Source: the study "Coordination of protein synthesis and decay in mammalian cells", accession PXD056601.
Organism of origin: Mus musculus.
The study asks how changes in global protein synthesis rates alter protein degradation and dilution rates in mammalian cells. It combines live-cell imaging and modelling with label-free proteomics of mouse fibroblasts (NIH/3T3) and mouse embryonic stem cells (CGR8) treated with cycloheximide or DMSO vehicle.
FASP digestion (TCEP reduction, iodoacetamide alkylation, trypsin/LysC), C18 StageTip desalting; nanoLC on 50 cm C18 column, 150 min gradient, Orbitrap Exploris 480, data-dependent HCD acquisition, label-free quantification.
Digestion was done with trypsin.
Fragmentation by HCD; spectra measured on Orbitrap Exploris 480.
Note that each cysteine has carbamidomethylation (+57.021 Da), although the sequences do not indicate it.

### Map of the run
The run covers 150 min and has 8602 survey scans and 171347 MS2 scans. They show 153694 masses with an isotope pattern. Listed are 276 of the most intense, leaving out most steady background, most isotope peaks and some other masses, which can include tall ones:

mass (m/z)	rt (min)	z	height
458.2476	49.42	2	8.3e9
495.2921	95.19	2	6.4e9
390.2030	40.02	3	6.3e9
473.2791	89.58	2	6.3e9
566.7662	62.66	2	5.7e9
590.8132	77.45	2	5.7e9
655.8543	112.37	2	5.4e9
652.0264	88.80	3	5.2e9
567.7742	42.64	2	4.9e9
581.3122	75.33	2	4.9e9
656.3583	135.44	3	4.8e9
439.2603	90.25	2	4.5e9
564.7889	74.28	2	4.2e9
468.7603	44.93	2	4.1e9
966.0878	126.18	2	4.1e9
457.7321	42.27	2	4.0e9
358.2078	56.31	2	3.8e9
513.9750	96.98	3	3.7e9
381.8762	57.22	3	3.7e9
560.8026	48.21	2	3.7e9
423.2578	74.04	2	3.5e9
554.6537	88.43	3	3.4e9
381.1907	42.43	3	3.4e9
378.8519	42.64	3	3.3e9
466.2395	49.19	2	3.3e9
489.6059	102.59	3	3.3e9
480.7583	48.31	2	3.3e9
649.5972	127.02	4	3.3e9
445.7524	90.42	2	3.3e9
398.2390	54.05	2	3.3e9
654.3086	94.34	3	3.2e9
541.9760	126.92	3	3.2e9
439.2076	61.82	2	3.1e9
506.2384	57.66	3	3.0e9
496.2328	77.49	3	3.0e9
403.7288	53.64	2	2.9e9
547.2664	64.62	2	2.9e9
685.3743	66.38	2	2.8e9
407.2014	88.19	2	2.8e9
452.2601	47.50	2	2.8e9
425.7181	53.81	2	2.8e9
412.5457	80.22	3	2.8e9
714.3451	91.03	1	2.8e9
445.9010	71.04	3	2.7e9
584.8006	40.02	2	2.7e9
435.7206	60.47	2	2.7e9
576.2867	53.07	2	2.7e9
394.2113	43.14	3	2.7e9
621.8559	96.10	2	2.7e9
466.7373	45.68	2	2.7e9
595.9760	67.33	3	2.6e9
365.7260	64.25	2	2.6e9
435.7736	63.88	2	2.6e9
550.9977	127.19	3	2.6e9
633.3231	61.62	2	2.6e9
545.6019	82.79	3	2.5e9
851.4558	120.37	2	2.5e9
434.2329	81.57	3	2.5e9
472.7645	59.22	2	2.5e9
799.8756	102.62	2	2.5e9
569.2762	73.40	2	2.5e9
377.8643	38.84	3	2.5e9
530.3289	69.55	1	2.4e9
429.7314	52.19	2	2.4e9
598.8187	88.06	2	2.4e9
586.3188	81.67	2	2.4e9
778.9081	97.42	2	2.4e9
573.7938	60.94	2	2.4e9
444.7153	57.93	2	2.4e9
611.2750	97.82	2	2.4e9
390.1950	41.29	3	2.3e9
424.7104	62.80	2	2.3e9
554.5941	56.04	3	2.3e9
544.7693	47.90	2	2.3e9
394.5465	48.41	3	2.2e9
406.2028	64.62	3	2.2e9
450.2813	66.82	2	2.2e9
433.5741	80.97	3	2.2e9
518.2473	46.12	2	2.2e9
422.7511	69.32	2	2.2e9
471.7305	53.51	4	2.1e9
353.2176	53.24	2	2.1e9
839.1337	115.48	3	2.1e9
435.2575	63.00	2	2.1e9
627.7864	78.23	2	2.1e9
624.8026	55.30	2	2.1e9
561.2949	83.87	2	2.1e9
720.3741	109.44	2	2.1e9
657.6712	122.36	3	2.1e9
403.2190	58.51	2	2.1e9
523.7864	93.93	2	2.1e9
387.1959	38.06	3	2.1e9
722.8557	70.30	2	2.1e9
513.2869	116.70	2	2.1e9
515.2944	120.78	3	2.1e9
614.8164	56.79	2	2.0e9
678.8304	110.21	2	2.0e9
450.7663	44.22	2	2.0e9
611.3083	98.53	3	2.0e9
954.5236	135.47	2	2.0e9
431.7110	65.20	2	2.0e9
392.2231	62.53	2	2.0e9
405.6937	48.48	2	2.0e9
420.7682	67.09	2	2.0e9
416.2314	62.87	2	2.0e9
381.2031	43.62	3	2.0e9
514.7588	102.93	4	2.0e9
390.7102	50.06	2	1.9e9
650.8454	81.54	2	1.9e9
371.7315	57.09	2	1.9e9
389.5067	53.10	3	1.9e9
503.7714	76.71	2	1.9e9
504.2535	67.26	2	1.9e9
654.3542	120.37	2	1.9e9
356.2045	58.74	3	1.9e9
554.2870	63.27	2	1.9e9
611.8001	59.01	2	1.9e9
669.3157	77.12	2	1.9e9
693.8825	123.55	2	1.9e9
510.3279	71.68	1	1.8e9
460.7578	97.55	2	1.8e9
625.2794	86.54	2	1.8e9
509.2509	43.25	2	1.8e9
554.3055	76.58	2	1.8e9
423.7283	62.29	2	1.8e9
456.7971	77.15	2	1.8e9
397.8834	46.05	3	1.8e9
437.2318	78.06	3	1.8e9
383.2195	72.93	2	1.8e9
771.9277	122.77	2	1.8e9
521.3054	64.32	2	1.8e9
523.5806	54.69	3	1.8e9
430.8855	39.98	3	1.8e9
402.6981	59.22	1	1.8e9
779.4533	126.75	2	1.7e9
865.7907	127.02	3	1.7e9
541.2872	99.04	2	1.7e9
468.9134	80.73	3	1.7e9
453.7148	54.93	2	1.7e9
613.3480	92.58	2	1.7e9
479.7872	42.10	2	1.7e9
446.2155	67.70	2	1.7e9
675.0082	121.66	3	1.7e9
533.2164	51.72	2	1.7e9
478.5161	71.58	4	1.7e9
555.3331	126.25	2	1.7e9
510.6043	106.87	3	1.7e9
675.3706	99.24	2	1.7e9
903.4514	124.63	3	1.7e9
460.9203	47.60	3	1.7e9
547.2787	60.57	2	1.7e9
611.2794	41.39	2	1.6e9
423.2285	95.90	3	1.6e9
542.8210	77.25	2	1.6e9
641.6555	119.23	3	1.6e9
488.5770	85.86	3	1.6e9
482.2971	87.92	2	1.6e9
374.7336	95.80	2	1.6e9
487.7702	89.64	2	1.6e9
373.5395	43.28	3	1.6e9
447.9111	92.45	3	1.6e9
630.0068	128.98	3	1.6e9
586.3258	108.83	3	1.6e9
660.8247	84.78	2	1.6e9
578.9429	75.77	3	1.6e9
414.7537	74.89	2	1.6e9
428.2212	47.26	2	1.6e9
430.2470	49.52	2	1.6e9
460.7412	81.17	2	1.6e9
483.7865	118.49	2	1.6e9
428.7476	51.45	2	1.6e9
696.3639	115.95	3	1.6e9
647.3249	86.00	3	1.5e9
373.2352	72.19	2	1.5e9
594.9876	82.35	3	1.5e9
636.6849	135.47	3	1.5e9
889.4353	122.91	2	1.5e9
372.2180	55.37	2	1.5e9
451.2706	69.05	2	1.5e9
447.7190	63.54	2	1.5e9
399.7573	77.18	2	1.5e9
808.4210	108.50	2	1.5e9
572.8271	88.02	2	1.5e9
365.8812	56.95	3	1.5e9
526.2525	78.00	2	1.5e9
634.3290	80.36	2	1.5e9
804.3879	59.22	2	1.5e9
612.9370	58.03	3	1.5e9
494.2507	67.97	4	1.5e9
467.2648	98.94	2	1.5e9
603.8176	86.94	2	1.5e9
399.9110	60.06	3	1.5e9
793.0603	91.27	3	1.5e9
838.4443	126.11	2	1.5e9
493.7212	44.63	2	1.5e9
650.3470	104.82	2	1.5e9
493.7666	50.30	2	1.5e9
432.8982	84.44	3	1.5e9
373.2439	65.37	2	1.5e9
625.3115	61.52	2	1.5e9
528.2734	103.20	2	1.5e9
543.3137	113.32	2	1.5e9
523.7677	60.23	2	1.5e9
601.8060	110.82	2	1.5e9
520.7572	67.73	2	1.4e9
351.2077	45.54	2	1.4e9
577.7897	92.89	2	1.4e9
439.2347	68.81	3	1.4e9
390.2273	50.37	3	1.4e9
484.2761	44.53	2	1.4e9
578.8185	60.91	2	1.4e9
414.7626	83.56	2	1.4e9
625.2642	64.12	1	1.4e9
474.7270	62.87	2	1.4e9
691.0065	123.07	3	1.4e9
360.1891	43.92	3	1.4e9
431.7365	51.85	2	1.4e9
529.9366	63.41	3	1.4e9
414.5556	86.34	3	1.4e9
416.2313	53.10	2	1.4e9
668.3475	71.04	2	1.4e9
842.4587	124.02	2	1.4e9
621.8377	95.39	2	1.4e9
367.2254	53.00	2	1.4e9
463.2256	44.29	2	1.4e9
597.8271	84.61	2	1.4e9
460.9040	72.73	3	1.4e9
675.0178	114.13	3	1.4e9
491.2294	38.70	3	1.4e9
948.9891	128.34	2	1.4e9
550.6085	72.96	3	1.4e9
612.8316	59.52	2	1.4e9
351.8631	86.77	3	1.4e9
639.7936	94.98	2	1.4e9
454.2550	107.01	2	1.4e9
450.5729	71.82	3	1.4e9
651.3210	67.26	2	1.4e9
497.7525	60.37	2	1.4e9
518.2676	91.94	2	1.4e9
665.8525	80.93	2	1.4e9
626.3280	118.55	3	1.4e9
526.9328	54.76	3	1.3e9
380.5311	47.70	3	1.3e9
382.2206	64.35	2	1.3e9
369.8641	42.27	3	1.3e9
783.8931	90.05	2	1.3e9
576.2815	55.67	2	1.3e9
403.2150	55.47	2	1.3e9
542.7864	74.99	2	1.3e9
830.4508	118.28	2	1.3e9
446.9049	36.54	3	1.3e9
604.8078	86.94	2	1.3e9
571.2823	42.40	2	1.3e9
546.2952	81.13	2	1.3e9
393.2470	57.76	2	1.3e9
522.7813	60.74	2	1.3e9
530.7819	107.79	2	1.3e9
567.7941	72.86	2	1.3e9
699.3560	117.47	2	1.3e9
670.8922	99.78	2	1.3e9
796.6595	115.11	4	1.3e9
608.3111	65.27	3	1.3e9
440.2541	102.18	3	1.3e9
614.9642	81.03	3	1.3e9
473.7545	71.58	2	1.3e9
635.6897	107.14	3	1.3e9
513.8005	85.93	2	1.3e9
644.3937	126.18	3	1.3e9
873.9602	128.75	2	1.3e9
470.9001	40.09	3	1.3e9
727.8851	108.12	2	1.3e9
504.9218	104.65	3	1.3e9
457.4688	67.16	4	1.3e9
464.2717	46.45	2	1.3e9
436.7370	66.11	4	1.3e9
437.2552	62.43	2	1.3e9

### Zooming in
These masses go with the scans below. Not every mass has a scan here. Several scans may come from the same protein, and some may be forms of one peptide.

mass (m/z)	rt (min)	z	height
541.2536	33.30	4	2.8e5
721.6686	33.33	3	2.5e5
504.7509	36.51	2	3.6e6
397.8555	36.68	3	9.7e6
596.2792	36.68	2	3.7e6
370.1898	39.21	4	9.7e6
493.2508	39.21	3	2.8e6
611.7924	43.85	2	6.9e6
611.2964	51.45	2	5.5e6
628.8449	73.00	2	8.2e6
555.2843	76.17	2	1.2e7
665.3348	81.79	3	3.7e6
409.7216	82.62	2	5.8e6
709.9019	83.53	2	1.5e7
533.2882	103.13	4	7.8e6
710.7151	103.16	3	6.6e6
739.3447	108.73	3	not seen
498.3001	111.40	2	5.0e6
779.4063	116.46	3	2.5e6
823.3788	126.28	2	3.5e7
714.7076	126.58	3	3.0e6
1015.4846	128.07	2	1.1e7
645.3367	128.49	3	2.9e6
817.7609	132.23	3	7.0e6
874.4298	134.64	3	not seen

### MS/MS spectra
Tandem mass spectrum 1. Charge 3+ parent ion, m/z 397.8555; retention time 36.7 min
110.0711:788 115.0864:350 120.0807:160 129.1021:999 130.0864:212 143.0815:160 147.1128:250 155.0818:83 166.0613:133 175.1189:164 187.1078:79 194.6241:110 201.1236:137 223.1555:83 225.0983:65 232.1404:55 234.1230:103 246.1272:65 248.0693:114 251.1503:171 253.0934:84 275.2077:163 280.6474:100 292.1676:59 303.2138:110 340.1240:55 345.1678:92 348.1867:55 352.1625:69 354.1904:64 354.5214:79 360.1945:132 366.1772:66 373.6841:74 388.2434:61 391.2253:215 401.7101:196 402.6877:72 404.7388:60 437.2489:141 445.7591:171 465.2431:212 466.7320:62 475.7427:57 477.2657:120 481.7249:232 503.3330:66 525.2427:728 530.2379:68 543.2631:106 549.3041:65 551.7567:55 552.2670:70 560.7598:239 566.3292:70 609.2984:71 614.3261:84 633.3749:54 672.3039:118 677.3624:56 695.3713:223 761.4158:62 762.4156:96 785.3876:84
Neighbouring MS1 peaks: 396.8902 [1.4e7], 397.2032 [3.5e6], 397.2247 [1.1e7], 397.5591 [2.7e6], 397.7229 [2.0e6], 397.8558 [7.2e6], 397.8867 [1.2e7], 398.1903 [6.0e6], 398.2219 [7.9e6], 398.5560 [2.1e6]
Interpreted peaks: {"175.12": "y1", "232.14": "y2", "388.24": "y3", "194.62": "y3++", "280.65": "y5++", "345.17": "y6++", "401.71": "y7++", "481.72": "y8++", "525.24": "y9++", "560.76": "y10++", "143.08": "b2", "543.26": "y5-NH3", "672.30": "y6-NH3", "785.39": "y7-NH3", "551.76": "y10-H2O++", "115.09": "a2"}
Putative IDs:
#1 AASCLEGDRGR (99%)
From: 6-phosphogluconolactonase (Pgls, Q9CQ60)

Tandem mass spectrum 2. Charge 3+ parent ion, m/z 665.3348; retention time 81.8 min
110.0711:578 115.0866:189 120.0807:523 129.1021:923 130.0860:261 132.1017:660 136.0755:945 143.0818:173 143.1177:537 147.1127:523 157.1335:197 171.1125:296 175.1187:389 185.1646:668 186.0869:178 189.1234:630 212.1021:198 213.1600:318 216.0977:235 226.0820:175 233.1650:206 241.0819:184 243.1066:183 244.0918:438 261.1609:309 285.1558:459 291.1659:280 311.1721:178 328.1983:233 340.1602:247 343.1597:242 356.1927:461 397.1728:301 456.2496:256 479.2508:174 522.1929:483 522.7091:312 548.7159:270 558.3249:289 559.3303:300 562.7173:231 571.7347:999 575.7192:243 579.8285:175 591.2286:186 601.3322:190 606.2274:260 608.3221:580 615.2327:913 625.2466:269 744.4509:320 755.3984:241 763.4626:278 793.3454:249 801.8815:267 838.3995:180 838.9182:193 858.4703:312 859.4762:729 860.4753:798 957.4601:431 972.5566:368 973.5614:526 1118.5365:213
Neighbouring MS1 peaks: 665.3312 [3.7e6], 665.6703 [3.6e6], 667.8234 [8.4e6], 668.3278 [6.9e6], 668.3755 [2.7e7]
Interpreted peaks: {"132.10": "y1", "189.12": "y2", "212.10": "b2", "340.16": "b3", "838.92": "b15++", "171.11": "y2-H2O", "110.07": "imm H", "136.08": "imm Y"}
Putative IDs:
#1 NPQSILKPHAPTYNDEGL (65%)
From: Ubiquinol-cytochrome c reductase complex assembly factor 1 (Uqcc1, Q9CWU6), if the peptide is right

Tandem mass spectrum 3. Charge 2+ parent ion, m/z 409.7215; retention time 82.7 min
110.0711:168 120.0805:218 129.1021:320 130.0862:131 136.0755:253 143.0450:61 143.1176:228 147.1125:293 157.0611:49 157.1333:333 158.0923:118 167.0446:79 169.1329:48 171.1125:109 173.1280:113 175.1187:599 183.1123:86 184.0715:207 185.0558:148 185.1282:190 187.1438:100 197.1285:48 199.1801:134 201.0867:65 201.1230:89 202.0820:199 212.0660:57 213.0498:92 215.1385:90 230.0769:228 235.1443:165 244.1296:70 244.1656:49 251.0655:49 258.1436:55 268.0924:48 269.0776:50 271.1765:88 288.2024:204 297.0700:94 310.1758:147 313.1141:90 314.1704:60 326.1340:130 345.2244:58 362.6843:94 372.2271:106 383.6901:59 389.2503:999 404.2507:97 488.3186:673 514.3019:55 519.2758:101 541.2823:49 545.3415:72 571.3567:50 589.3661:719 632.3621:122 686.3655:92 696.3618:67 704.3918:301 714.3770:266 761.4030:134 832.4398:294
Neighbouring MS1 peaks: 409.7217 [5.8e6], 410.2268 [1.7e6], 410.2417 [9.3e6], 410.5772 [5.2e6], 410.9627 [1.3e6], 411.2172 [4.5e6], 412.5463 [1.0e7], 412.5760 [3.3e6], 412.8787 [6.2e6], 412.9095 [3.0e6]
Interpreted peaks: {"175.12": "y1", "288.20": "y2", "389.25": "y3", "488.32": "y4", "589.37": "y5", "704.39": "y6", "230.08": "b2", "158.09": "y1-NH3", "271.18": "y2-NH3", "372.23": "y3-NH3", "571.36": "y5-H2O", "212.07": "b2-H2O", "213.05": "b2-NH3", "313.11": "b3-H2O", "202.08": "a2", "173.13": "internal TV-CO", "183.11": "internal TV-H2O", "187.14": "internal TI-CO", "197.13": "internal TI-H2O", "201.12": "internal TV", "215.14": "internal TI"}
Putative IDs:
#1 NDTVTIR (70%)
#2 NDTVTLR (30%)
I/L variants: identical fragment masses.
From: Small ribosomal subunit protein eS24 (Rps24, P62849)
Apparently also in the isolation window: VAILAELDKEK, 3+, precursor 410.24. Ions: y1 147.11, b2 171.11, y3 404.25, y4 519.28, y5 632.36, y6 761.40, y7 832.44

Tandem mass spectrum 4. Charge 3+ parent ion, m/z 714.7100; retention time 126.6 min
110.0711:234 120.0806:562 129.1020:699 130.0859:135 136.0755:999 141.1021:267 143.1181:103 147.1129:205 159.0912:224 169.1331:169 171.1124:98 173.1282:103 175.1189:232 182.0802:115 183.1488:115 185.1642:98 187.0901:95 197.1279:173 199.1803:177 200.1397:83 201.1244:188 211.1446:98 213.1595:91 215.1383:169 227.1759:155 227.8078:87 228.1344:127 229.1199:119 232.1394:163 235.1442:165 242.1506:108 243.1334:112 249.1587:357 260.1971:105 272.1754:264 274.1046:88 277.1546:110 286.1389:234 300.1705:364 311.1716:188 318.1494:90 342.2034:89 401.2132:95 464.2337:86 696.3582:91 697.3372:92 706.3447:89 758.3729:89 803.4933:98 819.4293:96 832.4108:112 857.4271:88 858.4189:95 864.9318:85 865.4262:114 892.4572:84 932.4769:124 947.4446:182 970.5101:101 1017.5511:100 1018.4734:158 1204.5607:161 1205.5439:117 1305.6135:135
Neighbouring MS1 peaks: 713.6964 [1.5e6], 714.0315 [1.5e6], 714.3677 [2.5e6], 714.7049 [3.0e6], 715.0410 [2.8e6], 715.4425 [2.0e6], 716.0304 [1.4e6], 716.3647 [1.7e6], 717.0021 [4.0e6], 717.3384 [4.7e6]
Interpreted peaks: {"147.11": "y1", "464.23": "y4", "706.34": "y12++", "819.43": "y14++", "277.15": "b2", "129.10": "y1-H2O", "130.09": "y1-NH3", "947.44": "y8-NH3", "697.34": "y12-H2O++", "249.16": "a2", "286.14": "internal IGD", "342.20": "internal ILD", "120.08": "imm F", "136.08": "imm Y"}
Putative IDs:
#1 YILDIIGDKFCQLVTSEK (85%)
#2 LWLPVNLTWADLEDKDGR as its M+1 isotope (10%)
More than one peptide fits the precursor and some of the fragments.
From: Probable JmjC domain-containing histone demethylation protein 2C (Jmjd1c, Q69ZK6)

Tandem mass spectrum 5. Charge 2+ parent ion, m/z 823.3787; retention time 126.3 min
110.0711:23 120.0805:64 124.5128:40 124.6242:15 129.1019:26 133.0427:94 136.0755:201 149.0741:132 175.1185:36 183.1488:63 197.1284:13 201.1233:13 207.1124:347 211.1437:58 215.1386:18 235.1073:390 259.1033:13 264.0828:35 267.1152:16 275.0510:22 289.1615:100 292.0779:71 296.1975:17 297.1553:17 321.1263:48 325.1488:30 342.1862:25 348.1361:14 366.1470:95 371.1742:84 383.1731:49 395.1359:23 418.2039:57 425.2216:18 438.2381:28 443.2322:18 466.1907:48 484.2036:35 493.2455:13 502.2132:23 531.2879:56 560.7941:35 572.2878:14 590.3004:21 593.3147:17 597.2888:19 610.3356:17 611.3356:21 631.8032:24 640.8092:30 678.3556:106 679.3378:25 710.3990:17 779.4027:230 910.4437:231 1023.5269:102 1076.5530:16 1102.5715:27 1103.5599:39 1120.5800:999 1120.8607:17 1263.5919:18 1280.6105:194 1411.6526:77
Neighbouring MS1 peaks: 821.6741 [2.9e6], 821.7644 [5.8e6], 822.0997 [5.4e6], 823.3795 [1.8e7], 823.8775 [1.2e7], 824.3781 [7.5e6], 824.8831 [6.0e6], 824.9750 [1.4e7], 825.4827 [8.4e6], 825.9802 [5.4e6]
Interpreted peaks: {"175.12": "y1", "289.16": "y3", "418.20": "y4", "531.29": "y5", "678.36": "y6", "779.40": "y7", "910.44": "y8", "1023.53": "y9", "1120.58": "y10", "560.79": "y10++", "1280.61": "y11", "640.81": "y11++", "1411.65": "y12", "235.11": "b2", "366.15": "b3", "1102.57": "y10-H2O", "1103.56": "y10-NH3", "1263.59": "y11-NH3", "631.80": "y11-H2O++", "348.14": "b3-H2O", "207.11": "a2", "183.15": "internal PL-CO", "211.14": "internal PL", "264.08": "internal MC-CO", "292.08": "internal MC", "342.19": "internal PLM", "371.17": "internal CPL", "443.23": "internal PLMT", "493.25": "internal LMTF", "502.21": "internal MCPL", "590.30": "internal PLMTF", "120.08": "imm F", "133.04": "imm C(cam)", "136.08": "imm Y"}
Putative IDs:
#1 AYMCPLMTFIEGGR (99%)
From: Sec24 related gene family, member C (S. cerevisiae) (Sec24c, Q8CGF4)

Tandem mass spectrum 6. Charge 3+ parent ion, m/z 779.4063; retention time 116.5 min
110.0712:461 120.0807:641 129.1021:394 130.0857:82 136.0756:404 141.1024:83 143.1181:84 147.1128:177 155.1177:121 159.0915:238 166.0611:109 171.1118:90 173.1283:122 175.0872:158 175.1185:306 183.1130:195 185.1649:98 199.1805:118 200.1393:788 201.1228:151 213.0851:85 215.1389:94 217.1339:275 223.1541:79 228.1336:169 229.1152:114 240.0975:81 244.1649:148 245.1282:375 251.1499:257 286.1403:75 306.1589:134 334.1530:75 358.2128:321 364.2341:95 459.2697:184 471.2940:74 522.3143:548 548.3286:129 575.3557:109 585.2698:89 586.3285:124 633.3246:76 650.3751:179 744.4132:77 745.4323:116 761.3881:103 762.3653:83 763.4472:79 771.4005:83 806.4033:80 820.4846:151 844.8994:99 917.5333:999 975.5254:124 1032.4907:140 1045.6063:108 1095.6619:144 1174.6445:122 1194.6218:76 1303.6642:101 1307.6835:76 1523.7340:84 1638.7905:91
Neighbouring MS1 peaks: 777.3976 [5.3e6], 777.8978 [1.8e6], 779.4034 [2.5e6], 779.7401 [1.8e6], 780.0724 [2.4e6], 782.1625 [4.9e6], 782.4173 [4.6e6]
Interpreted peaks: {"175.12": "y1", "522.31": "y4", "650.38": "y5", "763.45": "y6", "820.48": "y7", "917.53": "y8", "459.27": "y8++", "1045.61": "y9", "1174.64": "y10", "1303.66": "y11", "1523.73": "y13", "1638.79": "y14", "228.13": "b2", "200.14": "a2", "143.12": "internal GL-CO", "171.11": "internal GL", "217.13": "internal PF-CO", "223.15": "internal HI-CO", "245.13": "internal PF", "251.15": "internal HI", "286.14": "internal IDG", "358.21": "internal LPF", "471.29": "internal LPFL", "110.07": "imm H", "120.08": "imm F", "136.08": "imm Y"}
Putative IDs:
#1 NLPFLIDGYEEQPGLQPHIR (99%)
From: Tetratricopeptide repeat domain 13 (Ttc13, A0A1L1SSC7)

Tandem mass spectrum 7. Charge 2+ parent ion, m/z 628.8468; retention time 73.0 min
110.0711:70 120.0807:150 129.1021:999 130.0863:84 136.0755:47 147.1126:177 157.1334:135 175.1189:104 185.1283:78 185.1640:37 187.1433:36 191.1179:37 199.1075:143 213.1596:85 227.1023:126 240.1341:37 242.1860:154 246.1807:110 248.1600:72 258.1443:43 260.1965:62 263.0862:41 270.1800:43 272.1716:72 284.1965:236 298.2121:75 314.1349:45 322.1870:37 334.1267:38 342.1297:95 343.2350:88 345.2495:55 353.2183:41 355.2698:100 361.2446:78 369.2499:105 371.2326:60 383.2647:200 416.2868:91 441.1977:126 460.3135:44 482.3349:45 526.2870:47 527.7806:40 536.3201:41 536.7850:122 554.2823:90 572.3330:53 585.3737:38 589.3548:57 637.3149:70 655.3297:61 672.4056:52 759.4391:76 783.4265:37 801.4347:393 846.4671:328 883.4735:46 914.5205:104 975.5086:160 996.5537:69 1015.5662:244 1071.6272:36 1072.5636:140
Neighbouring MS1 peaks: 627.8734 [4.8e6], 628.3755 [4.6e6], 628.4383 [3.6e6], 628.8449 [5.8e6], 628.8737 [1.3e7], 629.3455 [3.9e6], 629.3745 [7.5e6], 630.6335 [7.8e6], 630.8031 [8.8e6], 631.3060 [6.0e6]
Interpreted peaks: {"175.12": "y1", "272.17": "y2", "585.37": "y5", "672.41": "y6", "759.44": "y7", "846.47": "y8", "975.51": "y9", "1072.56": "y10", "536.79": "y10++", "185.13": "b2", "527.78": "y10-H2O++", "157.13": "a2"}
Putative IDs:
#1 AIPESSSTLVPR (99%)
From: Adenine nucleotide translocase lysine N-methyltransferase (Antkmt, Q501J2)
Apparently also in the isolation window: LKTLPDEVLTK, 2+, precursor 628.88. Ions: y1 147.11, b2 242.19, y2 248.16, b3 343.24, y3 361.24, y4 460.31, y5 589.35, y7 801.43, y8 914.52, y9 1015.57

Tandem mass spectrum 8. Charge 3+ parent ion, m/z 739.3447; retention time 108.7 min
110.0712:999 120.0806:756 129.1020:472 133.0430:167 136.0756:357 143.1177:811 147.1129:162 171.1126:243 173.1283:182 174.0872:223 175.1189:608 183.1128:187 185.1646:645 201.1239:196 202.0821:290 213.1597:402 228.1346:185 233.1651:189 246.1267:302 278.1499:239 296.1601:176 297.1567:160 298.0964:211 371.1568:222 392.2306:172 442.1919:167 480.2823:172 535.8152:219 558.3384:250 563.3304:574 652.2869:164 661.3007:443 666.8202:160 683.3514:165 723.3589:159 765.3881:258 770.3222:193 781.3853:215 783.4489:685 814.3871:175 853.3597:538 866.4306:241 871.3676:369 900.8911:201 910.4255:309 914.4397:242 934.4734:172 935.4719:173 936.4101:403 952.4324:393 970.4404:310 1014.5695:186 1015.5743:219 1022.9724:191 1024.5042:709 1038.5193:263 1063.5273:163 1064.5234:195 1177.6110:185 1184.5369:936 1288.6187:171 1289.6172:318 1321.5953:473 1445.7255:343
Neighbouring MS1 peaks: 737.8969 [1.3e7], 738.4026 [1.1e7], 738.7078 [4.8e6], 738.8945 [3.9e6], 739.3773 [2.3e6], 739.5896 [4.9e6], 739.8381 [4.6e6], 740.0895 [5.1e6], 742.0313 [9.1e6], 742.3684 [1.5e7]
Interpreted peaks: -
Putative IDs: unidentified
Several fragments fit a peptide of similar m/z: NSVCHTATVIANSFMHCGTTSDQFLR, 4+, precursor 739.34. Ions: y1 175.12, b2 202.08, y4 563.33, y6 765.39, b7 770.32, y7 866.43, b8 871.37, b9 970.44, y9 1024.50, y10 1184.54, y11 1321.60

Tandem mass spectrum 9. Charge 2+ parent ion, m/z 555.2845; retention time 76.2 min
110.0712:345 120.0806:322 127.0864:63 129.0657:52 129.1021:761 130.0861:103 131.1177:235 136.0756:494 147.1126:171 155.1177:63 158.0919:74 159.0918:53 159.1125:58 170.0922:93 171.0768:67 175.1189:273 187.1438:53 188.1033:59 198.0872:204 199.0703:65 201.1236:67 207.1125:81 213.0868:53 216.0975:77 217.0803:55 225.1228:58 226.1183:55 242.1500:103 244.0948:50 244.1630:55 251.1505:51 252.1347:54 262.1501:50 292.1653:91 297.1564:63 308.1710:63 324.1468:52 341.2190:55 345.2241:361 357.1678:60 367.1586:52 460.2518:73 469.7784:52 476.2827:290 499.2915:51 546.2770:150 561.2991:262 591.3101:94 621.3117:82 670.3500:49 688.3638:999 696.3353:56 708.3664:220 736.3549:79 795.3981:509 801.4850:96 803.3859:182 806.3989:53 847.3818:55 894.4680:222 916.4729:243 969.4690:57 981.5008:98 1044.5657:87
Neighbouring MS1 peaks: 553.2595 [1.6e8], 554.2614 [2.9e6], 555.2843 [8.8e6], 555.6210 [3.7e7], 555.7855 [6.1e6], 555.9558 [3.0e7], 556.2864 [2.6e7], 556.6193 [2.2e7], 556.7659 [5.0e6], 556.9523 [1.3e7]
Interpreted peaks: {"175.12": "y1", "345.22": "y3", "460.25": "y4", "561.30": "y5", "708.37": "y6", "795.40": "y7", "894.47": "y8", "981.50": "y9", "216.10": "b2", "158.09": "y1-NH3", "198.09": "b2-H2O", "199.07": "b2-NH3", "297.16": "b3-H2O", "188.10": "a2", "546.28": "parent-H2O++", "120.08": "imm F"}
Putative IDs:
#1 QSVSFTDGLR (99%)
From: FERM, ARHGEF and pleckstrin domain-containing protein 2 (Farp2, Q91VS8)
Apparently also in the isolation window: LQDTYKLDPDTISR, 3+, precursor 555.62. Ions: b2 242.15, y2 262.15, y4 476.28, y5 591.31, y6 688.36, y7 803.39, y8 916.47, y9 1044.57

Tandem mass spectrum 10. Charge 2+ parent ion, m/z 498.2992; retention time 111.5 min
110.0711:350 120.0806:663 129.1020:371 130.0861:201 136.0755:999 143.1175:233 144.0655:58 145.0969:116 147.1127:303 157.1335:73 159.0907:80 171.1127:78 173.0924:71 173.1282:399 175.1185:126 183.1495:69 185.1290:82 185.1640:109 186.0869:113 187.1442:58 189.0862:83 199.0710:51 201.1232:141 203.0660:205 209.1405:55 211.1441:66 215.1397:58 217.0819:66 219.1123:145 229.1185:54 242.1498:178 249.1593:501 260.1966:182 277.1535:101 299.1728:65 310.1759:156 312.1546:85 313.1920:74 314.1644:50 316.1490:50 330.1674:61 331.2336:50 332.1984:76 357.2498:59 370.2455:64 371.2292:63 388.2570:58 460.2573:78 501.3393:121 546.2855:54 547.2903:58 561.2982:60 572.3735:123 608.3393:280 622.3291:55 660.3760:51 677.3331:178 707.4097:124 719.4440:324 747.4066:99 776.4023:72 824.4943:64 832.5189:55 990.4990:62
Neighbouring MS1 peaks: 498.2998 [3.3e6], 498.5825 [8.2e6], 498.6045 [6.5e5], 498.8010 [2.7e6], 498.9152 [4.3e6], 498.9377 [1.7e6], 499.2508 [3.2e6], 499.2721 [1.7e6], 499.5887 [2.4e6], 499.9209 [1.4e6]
Interpreted peaks: {"147.11": "y1", "260.20": "y2", "388.26": "y3", "501.34": "y4", "572.37": "y5", "719.44": "y6", "832.52": "y7", "277.15": "b2", "608.34": "b5", "129.10": "y1-H2O", "130.09": "y1-NH3", "370.25": "y3-H2O", "371.23": "y3-NH3", "249.16": "a2", "157.13": "internal AL-CO", "185.13": "internal AL", "219.11": "internal FA", "242.15": "internal LQ", "332.20": "internal LFA", "460.26": "internal FALQ", "120.08": "imm F", "136.08": "imm Y"}
Putative IDs:
#1 YLFALQLK (99%)
From: FERM, ARHGEF and pleckstrin domain-containing protein 2 (Farp2, Q91VS8)

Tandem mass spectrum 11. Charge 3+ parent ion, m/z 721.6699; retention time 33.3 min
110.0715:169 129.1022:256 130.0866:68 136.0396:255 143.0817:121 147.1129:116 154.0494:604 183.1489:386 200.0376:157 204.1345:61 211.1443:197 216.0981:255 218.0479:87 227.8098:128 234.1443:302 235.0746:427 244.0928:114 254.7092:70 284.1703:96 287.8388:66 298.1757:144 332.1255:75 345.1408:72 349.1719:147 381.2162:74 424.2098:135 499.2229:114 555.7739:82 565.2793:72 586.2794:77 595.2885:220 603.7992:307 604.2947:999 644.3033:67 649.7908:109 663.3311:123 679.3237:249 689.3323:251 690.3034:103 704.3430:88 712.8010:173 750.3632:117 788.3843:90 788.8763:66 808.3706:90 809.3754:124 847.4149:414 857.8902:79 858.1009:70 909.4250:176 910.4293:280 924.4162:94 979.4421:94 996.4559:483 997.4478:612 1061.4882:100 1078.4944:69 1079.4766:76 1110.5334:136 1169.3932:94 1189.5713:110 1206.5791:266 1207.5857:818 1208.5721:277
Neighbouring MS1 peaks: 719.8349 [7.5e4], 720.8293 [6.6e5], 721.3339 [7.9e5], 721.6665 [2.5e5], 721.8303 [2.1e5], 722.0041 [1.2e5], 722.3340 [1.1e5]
Interpreted peaks: {"147.11": "y1", "234.14": "y2", "349.17": "y3", "663.33": "y7", "750.36": "y8", "847.41": "y9", "424.21": "y9++", "216.10": "b2", "345.14": "b3", "644.30": "b6", "857.89": "b17++", "129.10": "y1-H2O", "130.09": "y1-NH3", "649.79": "b12-NH3++"}
Putative IDs:
#1 TNENKGQGKDDQPSSGAVDSK as its M+1 isotope (99%)
From: Rho GTPase-activating protein 18 (Arhgap18, Q8K0Q5)

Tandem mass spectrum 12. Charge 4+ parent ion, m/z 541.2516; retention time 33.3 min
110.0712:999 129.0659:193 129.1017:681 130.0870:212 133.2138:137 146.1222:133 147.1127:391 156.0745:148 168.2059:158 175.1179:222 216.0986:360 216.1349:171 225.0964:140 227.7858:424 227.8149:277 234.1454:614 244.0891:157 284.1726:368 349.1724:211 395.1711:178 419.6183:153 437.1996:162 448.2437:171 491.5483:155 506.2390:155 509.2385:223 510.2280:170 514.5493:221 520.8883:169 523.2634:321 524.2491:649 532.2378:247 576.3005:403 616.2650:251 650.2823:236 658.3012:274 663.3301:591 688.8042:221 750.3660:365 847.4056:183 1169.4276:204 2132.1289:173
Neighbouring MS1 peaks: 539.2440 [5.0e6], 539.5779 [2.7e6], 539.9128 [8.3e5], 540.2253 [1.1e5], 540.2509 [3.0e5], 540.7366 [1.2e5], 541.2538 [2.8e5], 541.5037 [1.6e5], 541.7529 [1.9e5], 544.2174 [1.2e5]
Interpreted peaks: {"147.11": "y1", "234.15": "y2", "349.17": "y3", "448.24": "y4", "576.30": "y6", "663.33": "y7", "750.37": "y8", "847.41": "y9", "216.10": "b2", "658.30": "b12++", "129.10": "y1-H2O", "130.09": "y1-NH3", "216.13": "y2-H2O"}
Putative IDs:
#1 TNENKGQGKDDQPSSGAVDSK (90%)
From: Rho GTPase-activating protein 18 (Arhgap18, Q8K0Q5)

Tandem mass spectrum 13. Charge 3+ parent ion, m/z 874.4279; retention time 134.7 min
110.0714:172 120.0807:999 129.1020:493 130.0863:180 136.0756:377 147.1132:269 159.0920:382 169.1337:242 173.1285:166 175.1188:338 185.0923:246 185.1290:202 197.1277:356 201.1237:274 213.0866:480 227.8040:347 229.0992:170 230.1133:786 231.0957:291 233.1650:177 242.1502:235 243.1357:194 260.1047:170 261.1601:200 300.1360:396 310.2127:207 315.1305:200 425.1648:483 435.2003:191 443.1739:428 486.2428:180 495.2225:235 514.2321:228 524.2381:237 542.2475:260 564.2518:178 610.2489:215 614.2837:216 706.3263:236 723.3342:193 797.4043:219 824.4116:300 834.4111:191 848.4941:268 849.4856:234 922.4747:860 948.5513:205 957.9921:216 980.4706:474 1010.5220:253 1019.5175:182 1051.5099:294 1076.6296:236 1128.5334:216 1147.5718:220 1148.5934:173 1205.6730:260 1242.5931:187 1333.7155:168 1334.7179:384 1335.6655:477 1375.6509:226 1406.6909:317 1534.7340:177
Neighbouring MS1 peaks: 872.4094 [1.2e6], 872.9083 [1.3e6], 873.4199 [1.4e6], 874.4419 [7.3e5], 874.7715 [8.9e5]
Interpreted peaks: {"147.11": "y1", "435.20": "y4", "564.25": "y5", "706.33": "y7", "834.41": "y8", "1147.57": "y11", "1335.67": "y13", "1406.69": "y14", "1534.73": "y15", "824.41": "y16++", "922.47": "y18++", "957.99": "y19++", "231.10": "b2", "129.10": "y1-H2O", "130.09": "y1-NH3", "213.09": "b2-H2O", "443.17": "b4-H2O", "542.25": "b5-H2O", "260.10": "internal AGM", "310.21": "internal PVI", "120.08": "imm F"}
Putative IDs:
#1 ETETVFAPVIQAGMEALKAAECAGK (90%)
From: Sec24 related gene family, member C (S. cerevisiae) (Sec24c, Q8CGF4)

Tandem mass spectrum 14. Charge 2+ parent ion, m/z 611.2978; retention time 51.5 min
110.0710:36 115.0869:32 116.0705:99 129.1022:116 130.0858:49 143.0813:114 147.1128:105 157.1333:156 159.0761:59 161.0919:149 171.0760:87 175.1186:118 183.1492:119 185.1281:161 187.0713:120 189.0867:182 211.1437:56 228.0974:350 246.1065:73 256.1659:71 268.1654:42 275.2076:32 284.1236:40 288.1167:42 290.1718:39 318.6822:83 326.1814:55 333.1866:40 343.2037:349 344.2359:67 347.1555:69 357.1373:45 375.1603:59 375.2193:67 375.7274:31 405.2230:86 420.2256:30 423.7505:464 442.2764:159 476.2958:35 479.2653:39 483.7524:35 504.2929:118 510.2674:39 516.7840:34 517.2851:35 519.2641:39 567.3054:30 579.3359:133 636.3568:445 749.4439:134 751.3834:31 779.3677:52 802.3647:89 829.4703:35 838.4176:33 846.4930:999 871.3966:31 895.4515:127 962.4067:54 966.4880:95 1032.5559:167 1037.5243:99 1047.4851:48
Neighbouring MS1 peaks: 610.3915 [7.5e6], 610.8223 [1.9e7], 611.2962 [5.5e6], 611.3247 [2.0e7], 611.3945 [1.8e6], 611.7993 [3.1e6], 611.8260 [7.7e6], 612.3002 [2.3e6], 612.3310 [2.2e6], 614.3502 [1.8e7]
Interpreted peaks: {"147.11": "y1", "420.23": "y3", "510.27": "y8++", "802.36": "b7", "962.41": "b8", "129.10": "y1-H2O", "130.09": "y1-NH3"}
Putative IDs:
#1 SDTNRLDCLK (45%)
From: Extracellular matrix protein 1 (Ecm1, Q61508), if the peptide is right
Apparently also in the isolation window: STGEPLGHVPAR, 2+, precursor 610.82. Ions: y1 175.12, b2 189.09, b3 246.11, y4 442.28, y5 579.34, y6 636.36, y7 749.44, b8 779.37, y8 846.49, y10 1032.56

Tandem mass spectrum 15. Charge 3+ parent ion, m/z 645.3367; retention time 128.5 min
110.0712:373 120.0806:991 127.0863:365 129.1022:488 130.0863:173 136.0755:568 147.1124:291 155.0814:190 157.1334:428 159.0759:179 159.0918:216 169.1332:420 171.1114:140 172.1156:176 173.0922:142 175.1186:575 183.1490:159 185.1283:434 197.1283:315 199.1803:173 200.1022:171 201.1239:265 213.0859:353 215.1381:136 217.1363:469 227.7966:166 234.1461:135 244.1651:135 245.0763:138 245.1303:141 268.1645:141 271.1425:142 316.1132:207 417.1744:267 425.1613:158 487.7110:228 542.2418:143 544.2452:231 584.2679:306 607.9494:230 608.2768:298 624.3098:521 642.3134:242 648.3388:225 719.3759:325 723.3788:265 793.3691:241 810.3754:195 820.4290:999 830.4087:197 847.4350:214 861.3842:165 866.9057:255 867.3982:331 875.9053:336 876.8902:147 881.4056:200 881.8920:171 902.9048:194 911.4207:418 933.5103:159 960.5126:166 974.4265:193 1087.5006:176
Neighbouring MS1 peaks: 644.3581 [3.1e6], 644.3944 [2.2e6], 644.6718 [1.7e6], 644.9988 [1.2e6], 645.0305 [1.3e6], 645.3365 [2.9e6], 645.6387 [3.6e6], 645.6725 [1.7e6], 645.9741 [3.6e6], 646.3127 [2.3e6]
Interpreted peaks: {"147.11": "y1", "648.34": "y6", "719.38": "y7", "847.44": "y8", "960.51": "y9", "129.10": "y1-H2O", "130.09": "y1-NH3", "830.41": "y8-NH3", "213.09": "b2-H2O", "542.24": "b5-H2O", "120.08": "imm F"}
Putative IDs:
#1 ETETVFAPVIQAGMEALK (90%)
From: Sec24 related gene family, member C (S. cerevisiae) (Sec24c, Q8CGF4)

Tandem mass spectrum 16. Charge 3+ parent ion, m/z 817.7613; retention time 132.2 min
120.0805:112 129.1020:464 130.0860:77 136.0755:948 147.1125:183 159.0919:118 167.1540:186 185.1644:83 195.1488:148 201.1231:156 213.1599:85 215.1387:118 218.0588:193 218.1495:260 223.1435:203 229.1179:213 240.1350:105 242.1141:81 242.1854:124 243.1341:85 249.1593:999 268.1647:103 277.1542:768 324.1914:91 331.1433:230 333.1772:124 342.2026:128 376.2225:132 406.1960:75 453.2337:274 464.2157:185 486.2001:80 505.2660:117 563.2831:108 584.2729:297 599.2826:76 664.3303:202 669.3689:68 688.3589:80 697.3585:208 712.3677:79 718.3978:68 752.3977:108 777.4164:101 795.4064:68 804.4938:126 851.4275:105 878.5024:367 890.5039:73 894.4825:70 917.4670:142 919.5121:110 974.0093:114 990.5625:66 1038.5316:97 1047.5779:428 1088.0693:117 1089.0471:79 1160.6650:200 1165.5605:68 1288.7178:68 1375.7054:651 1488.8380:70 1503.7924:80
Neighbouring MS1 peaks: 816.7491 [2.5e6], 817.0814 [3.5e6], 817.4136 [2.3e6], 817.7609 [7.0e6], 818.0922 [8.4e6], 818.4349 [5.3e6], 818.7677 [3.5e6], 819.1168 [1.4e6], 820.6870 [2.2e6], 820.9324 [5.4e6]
Interpreted peaks: {"147.11": "y1", "218.15": "y2", "333.18": "y3", "464.22": "y4", "563.28": "y5", "664.33": "y6", "777.42": "y7", "890.50": "y8", "1165.56": "y10", "1375.71": "y12", "688.36": "y12++", "1503.79": "y13", "752.40": "y13++", "917.47": "y16++", "974.01": "y17++", "1038.53": "y18++", "1088.07": "y19++", "277.15": "b2", "376.22": "b3", "505.27": "b4", "894.48": "b15++", "129.10": "y1-H2O", "130.09": "y1-NH3", "201.12": "y2-NH3", "249.16": "a2", "185.16": "internal LV-CO", "213.16": "internal LV", "215.14": "internal LT", "218.06": "internal GC", "229.12": "internal VE", "242.19": "internal IK", "243.13": "internal EL", "324.19": "internal LVE-H2O", "331.14": "internal LGC", "342.20": "internal LVE", "486.20": "internal PLCD", "599.28": "internal PLCDL", "712.37": "internal PLCDLL", "136.08": "imm Y"}
Putative IDs:
#1 YLVELGCIKPLCDLLTVMDAK (99%)
From: Importin subunit alpha-5 (Kpna1, Q60960)

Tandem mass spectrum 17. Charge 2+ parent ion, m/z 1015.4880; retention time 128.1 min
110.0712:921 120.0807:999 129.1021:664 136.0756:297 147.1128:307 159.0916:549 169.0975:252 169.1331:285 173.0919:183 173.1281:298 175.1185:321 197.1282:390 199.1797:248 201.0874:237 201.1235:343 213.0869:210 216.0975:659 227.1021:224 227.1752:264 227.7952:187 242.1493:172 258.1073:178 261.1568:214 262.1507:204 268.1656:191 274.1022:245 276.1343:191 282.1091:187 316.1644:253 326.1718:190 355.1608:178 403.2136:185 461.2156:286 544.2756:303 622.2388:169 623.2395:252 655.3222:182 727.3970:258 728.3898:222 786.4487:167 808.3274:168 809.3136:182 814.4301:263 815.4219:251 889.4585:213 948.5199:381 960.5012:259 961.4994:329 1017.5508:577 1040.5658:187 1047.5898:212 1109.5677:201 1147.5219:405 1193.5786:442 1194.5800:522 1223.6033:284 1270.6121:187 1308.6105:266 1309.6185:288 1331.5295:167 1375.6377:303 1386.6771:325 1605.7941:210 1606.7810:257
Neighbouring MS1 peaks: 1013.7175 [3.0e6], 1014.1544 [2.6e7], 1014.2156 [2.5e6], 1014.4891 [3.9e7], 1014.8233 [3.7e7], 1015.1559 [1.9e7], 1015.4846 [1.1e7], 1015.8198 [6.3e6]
Interpreted peaks: -
Putative IDs: unknown

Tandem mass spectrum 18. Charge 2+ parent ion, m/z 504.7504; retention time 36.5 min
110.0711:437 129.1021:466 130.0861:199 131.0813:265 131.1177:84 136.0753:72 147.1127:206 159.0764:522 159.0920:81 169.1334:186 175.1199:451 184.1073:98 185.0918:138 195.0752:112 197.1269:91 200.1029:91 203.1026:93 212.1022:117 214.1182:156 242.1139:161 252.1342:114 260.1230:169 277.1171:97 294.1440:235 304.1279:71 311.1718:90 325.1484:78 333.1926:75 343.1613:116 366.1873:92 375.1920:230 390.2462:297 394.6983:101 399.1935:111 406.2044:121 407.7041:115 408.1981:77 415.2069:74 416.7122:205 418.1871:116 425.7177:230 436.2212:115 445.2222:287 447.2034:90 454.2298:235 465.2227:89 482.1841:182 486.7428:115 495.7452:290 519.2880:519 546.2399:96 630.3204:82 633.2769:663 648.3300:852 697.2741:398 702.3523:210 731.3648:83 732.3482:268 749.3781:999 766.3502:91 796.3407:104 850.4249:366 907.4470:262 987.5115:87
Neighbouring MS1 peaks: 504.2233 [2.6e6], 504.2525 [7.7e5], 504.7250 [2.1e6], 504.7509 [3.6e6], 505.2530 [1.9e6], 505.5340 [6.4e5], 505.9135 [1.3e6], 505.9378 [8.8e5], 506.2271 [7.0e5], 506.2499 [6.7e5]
Interpreted peaks: {"175.12": "y1", "390.25": "y3", "519.29": "y4", "648.33": "y5", "749.38": "y6", "375.19": "y6++", "850.42": "y7", "425.72": "y7++", "907.45": "y8", "454.23": "y8++", "159.08": "b2", "260.12": "b3", "630.32": "y5-H2O", "731.36": "y6-H2O", "732.35": "y6-NH3", "366.19": "y6-H2O++", "416.71": "y7-H2O++", "445.22": "y8-H2O++", "242.11": "b3-H2O", "343.16": "b4-H2O", "131.08": "a2", "495.75": "parent-H2O++", "185.09": "internal TT-H2O", "203.10": "internal TT"}
Putative IDs:
#1 TGTTEESKR (99%)
From: Collagen, type VI, alpha 3 (Col6a3, J3QQ16)

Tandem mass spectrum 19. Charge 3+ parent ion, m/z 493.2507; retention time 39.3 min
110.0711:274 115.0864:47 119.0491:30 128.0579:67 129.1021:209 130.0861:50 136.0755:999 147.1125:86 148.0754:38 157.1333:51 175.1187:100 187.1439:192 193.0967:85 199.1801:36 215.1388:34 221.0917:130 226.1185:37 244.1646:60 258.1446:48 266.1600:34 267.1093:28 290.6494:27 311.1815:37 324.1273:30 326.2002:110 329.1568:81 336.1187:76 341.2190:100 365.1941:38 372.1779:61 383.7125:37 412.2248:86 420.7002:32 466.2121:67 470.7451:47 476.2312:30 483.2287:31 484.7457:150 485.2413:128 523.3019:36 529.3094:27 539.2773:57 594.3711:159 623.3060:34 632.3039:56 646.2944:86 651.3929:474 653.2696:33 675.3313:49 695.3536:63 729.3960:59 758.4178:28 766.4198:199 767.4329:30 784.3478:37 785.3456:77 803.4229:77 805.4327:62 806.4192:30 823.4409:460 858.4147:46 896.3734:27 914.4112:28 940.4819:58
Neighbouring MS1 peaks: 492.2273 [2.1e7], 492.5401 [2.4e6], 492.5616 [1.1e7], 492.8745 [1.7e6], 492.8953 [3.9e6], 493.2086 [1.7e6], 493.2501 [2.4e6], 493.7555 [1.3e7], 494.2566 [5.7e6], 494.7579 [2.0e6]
Interpreted peaks: {"175.12": "y1", "940.48": "y7", "470.75": "y7++", "539.28": "y8++", "632.30": "y10++", "215.14": "b2", "675.33": "b6", "803.42": "b7", "623.31": "y10-H2O++", "329.16": "b6-H2O++", "187.14": "a2", "110.07": "imm H"}
Putative IDs:
#1 TLADHHKEELER (99%)
From: Probable JmjC domain-containing histone demethylation protein 2C (Jmjd1c, Q69ZK6)
Apparently also in the isolation window: YGDGPRPPK, 2+, precursor 493.76. Ions: y1 147.11, b2 221.09, y2 244.16, b3 336.12, y3 341.22, y5 594.37, b6 646.29, y6 651.39, y7 766.42, y8 823.44

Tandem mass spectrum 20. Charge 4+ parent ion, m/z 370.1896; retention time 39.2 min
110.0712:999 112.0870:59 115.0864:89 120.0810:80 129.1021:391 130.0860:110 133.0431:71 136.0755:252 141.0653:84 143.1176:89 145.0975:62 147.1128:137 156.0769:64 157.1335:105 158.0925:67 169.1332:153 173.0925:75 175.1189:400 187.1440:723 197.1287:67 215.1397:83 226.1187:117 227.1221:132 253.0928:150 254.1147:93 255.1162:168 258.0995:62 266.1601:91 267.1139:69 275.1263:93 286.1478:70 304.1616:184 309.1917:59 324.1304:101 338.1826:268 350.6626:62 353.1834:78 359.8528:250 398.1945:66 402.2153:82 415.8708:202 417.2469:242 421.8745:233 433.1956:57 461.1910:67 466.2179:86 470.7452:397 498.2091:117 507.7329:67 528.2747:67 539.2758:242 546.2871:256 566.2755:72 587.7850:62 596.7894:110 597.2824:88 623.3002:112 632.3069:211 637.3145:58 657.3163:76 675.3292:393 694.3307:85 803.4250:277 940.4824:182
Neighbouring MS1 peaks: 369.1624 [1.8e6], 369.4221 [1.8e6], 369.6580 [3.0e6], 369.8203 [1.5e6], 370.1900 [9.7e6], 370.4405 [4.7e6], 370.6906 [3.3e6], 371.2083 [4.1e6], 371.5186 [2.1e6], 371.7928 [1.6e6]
Same neutral mass as scan 19, at another charge and at about the same time. The peaks in common include that scan's b2, b6, b7, y1, y7, y7++, y8++ and y10++.
Interpreted peaks: {"175.12": "y1", "304.16": "y2", "417.25": "y3", "546.29": "y4", "940.48": "y7", "470.75": "y7++", "539.28": "y8++", "359.85": "y8+++", "596.79": "y9++", "398.19": "y9+++", "632.31": "y10++", "421.87": "y10+++", "215.14": "b2", "675.33": "b6", "803.43": "b7", "402.22": "b7++", "158.09": "y1-NH3", "286.15": "y2-H2O", "528.27": "y4-H2O", "623.30": "y10-H2O++", "197.13": "b2-H2O", "657.32": "b6-H2O", "187.14": "a2", "253.09": "internal DH", "266.16": "internal HK", "275.13": "internal HH", "324.13": "internal ADH", "461.19": "internal ADHH", "110.07": "imm H", "112.09": "imm R-NH3"}
Putative IDs:
#1 TLADHHKEELER (99%)
From: Probable JmjC domain-containing histone demethylation protein 2C (Jmjd1c, Q69ZK6)

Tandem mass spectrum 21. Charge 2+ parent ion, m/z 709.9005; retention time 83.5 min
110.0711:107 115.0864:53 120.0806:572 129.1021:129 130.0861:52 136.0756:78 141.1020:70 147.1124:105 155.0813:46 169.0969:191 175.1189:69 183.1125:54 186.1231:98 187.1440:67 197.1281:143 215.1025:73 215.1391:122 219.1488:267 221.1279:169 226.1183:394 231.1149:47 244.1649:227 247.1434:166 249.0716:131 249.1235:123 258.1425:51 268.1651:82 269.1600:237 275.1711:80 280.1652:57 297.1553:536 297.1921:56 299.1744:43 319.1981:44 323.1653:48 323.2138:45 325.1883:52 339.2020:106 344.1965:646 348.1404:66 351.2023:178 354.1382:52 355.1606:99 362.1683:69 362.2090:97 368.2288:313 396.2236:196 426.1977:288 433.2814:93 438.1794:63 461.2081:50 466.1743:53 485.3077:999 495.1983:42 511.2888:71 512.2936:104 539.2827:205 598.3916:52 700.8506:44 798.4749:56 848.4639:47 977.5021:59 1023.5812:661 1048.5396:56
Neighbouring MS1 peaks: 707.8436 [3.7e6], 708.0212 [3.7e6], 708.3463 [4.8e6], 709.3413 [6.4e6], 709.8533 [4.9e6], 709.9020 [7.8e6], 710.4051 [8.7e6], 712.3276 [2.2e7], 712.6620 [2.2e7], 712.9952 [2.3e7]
Interpreted peaks: {"147.11": "y1", "275.17": "y2", "485.31": "y4", "598.39": "y5", "798.47": "y7", "1023.58": "y9", "512.29": "y9++", "226.12": "b3", "297.16": "b4", "396.22": "b5", "129.10": "y1-H2O", "130.09": "y1-NH3", "258.14": "y2-NH3", "269.16": "a4", "368.23": "a5", "268.17": "internal PAV", "325.19": "internal VPQ", "339.20": "internal PLQ", "355.16": "internal PQE", "426.20": "internal PQEA", "539.28": "internal PQEAI"}
Putative IDs:
#1 AGPAVPQEAIPLQK (99%)
From: Extracellular matrix protein 1 (Ecm1, Q61508)

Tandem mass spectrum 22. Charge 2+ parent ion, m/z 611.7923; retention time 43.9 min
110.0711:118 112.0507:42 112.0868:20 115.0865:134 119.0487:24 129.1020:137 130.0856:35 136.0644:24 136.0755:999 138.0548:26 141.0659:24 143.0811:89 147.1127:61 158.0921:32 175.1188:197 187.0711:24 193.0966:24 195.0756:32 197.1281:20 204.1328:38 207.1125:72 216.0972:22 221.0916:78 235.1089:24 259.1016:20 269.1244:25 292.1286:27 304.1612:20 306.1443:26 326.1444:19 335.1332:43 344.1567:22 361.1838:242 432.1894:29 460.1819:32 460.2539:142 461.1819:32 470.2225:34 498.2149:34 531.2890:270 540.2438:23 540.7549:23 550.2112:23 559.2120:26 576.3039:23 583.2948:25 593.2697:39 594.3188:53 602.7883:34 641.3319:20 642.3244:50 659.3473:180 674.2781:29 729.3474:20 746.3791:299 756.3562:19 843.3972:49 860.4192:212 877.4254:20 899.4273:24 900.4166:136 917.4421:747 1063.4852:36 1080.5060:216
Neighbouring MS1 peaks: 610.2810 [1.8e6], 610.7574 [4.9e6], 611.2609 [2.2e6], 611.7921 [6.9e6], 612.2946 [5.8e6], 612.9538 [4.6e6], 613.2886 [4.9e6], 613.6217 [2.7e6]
Interpreted peaks: {"175.12": "y1", "304.16": "y2", "361.18": "y3", "460.25": "y4", "531.29": "y5", "659.35": "y6", "746.38": "y7", "860.42": "y8", "917.44": "y9", "1080.51": "y10", "540.75": "y10++", "143.08": "b2", "306.14": "b3", "158.09": "y1-NH3", "344.16": "y3-NH3", "641.33": "y6-H2O", "642.32": "y6-NH3", "729.35": "y7-NH3", "843.40": "y8-NH3", "899.43": "y9-H2O", "900.42": "y9-NH3", "1063.49": "y10-NH3", "460.18": "b5-NH3", "115.09": "a2", "602.79": "parent-H2O++", "187.07": "internal GE", "193.10": "internal YG-CO", "207.11": "internal AY-CO", "216.10": "internal SQ", "221.09": "internal YG", "235.11": "internal AY", "259.10": "internal GNS", "292.13": "internal AYG", "335.13": "internal YGN", "112.09": "imm R-NH3", "136.08": "imm Y"}
Putative IDs:
#1 AAYGNSQAVGER (99%)
From: Probable JmjC domain-containing histone demethylation protein 2C (Jmjd1c, Q69ZK6)

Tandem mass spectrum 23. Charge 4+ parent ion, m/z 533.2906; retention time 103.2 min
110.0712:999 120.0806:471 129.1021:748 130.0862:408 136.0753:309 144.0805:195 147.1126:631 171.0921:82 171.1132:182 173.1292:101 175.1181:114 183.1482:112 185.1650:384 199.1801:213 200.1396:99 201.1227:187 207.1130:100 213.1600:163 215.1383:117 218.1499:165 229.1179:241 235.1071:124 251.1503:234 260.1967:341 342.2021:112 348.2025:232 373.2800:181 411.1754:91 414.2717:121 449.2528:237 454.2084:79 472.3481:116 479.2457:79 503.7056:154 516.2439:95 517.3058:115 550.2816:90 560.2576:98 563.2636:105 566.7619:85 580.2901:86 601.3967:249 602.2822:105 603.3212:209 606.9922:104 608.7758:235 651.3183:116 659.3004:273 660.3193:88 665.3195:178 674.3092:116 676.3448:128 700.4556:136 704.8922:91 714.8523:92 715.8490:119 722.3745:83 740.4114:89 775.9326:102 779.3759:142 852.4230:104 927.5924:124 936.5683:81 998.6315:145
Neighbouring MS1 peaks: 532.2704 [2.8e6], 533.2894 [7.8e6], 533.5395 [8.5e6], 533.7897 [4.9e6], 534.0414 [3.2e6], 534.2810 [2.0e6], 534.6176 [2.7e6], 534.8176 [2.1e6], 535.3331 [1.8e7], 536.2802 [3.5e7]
Interpreted peaks: {"147.11": "y1", "260.20": "y2", "373.28": "y3", "472.35": "y4", "601.40": "y5", "700.46": "y6", "927.59": "y8", "998.63": "y9", "704.89": "y13++", "740.41": "y14++", "775.93": "y15++", "606.99": "y17+++", "449.25": "b4", "580.29": "b5", "651.32": "b6", "722.37": "b7", "566.76": "b11++", "602.28": "b12++", "659.30": "b13++", "715.85": "b14++", "129.10": "y1-H2O", "130.09": "y1-NH3", "171.11": "a2", "185.17": "internal IV-CO", "201.12": "internal VE-CO", "213.16": "internal IV", "229.12": "internal VE", "251.15": "internal LH", "342.20": "internal IVE", "348.20": "internal PLH", "479.25": "internal PLHM", "550.28": "internal PLHMA", "110.07": "imm H"}
Putative IDs:
#1 TPLHMAASEGHANIVEVLLK (99%)
From: GA-binding protein subunit beta-1 (Gabpb1, Q00420)

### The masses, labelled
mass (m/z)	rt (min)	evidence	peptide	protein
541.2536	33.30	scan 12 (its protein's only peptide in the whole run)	TNENKGQGKDDQPSSGAVDSK	Arhgap18 (rests on one peptide)
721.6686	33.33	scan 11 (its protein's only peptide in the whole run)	TNENKGQGKDDQPSSGAVDSK as its M+1 isotope	Arhgap18 (rests on one peptide)
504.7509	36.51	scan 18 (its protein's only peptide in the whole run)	TGTTEESKR	Col6a3 (rests on one peptide)
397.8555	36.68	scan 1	AASCLEGDRGR	Pgls
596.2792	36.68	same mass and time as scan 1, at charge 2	AASCLEGDRGR	Pgls
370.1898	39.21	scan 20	TLADHHKEELER	Jmjd1c
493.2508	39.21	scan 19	TLADHHKEELER	Jmjd1c
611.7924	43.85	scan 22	AAYGNSQAVGER	Jmjd1c
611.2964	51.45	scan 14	SDTNRLDCLK (only a guess)	Ecm1, if the peptide is right
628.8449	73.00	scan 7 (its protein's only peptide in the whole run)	AIPESSSTLVPR	Antkmt (rests on one peptide)
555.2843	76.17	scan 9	QSVSFTDGLR	Farp2
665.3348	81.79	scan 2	NPQSILKPHAPTYNDEGL (uncertain)	Uqcc1, if the peptide is right
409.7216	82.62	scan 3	NDTVTIR (I or L uncertain)	Rps24
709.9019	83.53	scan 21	AGPAVPQEAIPLQK	Ecm1
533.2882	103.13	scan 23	TPLHMAASEGHANIVEVLLK	Gabpb1
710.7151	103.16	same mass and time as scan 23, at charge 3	TPLHMAASEGHANIVEVLLK	Gabpb1
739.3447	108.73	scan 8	unknown	-
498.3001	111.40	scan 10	YLFALQLK	Farp2
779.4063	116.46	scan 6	NLPFLIDGYEEQPGLQPHIR	Ttc13
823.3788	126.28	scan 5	AYMCPLMTFIEGGR	Sec24c
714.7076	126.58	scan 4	YILDIIGDKFCQLVTSEK	Jmjd1c
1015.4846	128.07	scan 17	unknown	-
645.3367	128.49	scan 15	ETETVFAPVIQAGMEALK	Sec24c
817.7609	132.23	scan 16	YLVELGCIKPLCDLLTVMDAK	Kpna1
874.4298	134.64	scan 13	ETETVFAPVIQAGMEALKAAECAGK	Sec24c

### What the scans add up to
- Scans 4, 19, 20 and 22: 3 peptides of Probable JmjC domain-containing histone demethylation protein 2C (Jmjd1c, Q69ZK6). These scans cover residues 479-490, 768-779 and 1615-1632 of its 2350 residues.
- Scans 5, 13 and 15: 3 peptides of Sec24 related gene family, member C (S. cerevisiae) (Sec24c, Q8CGF4). These scans cover residues 432-445 and 616-640 of its 1096 residues.
- Scans 9 and 10: 2 peptides of FERM, ARHGEF and pleckstrin domain-containing protein 2 (Farp2, Q91VS8). These scans cover residues 138-145 and 386-395 of its 1065 residues.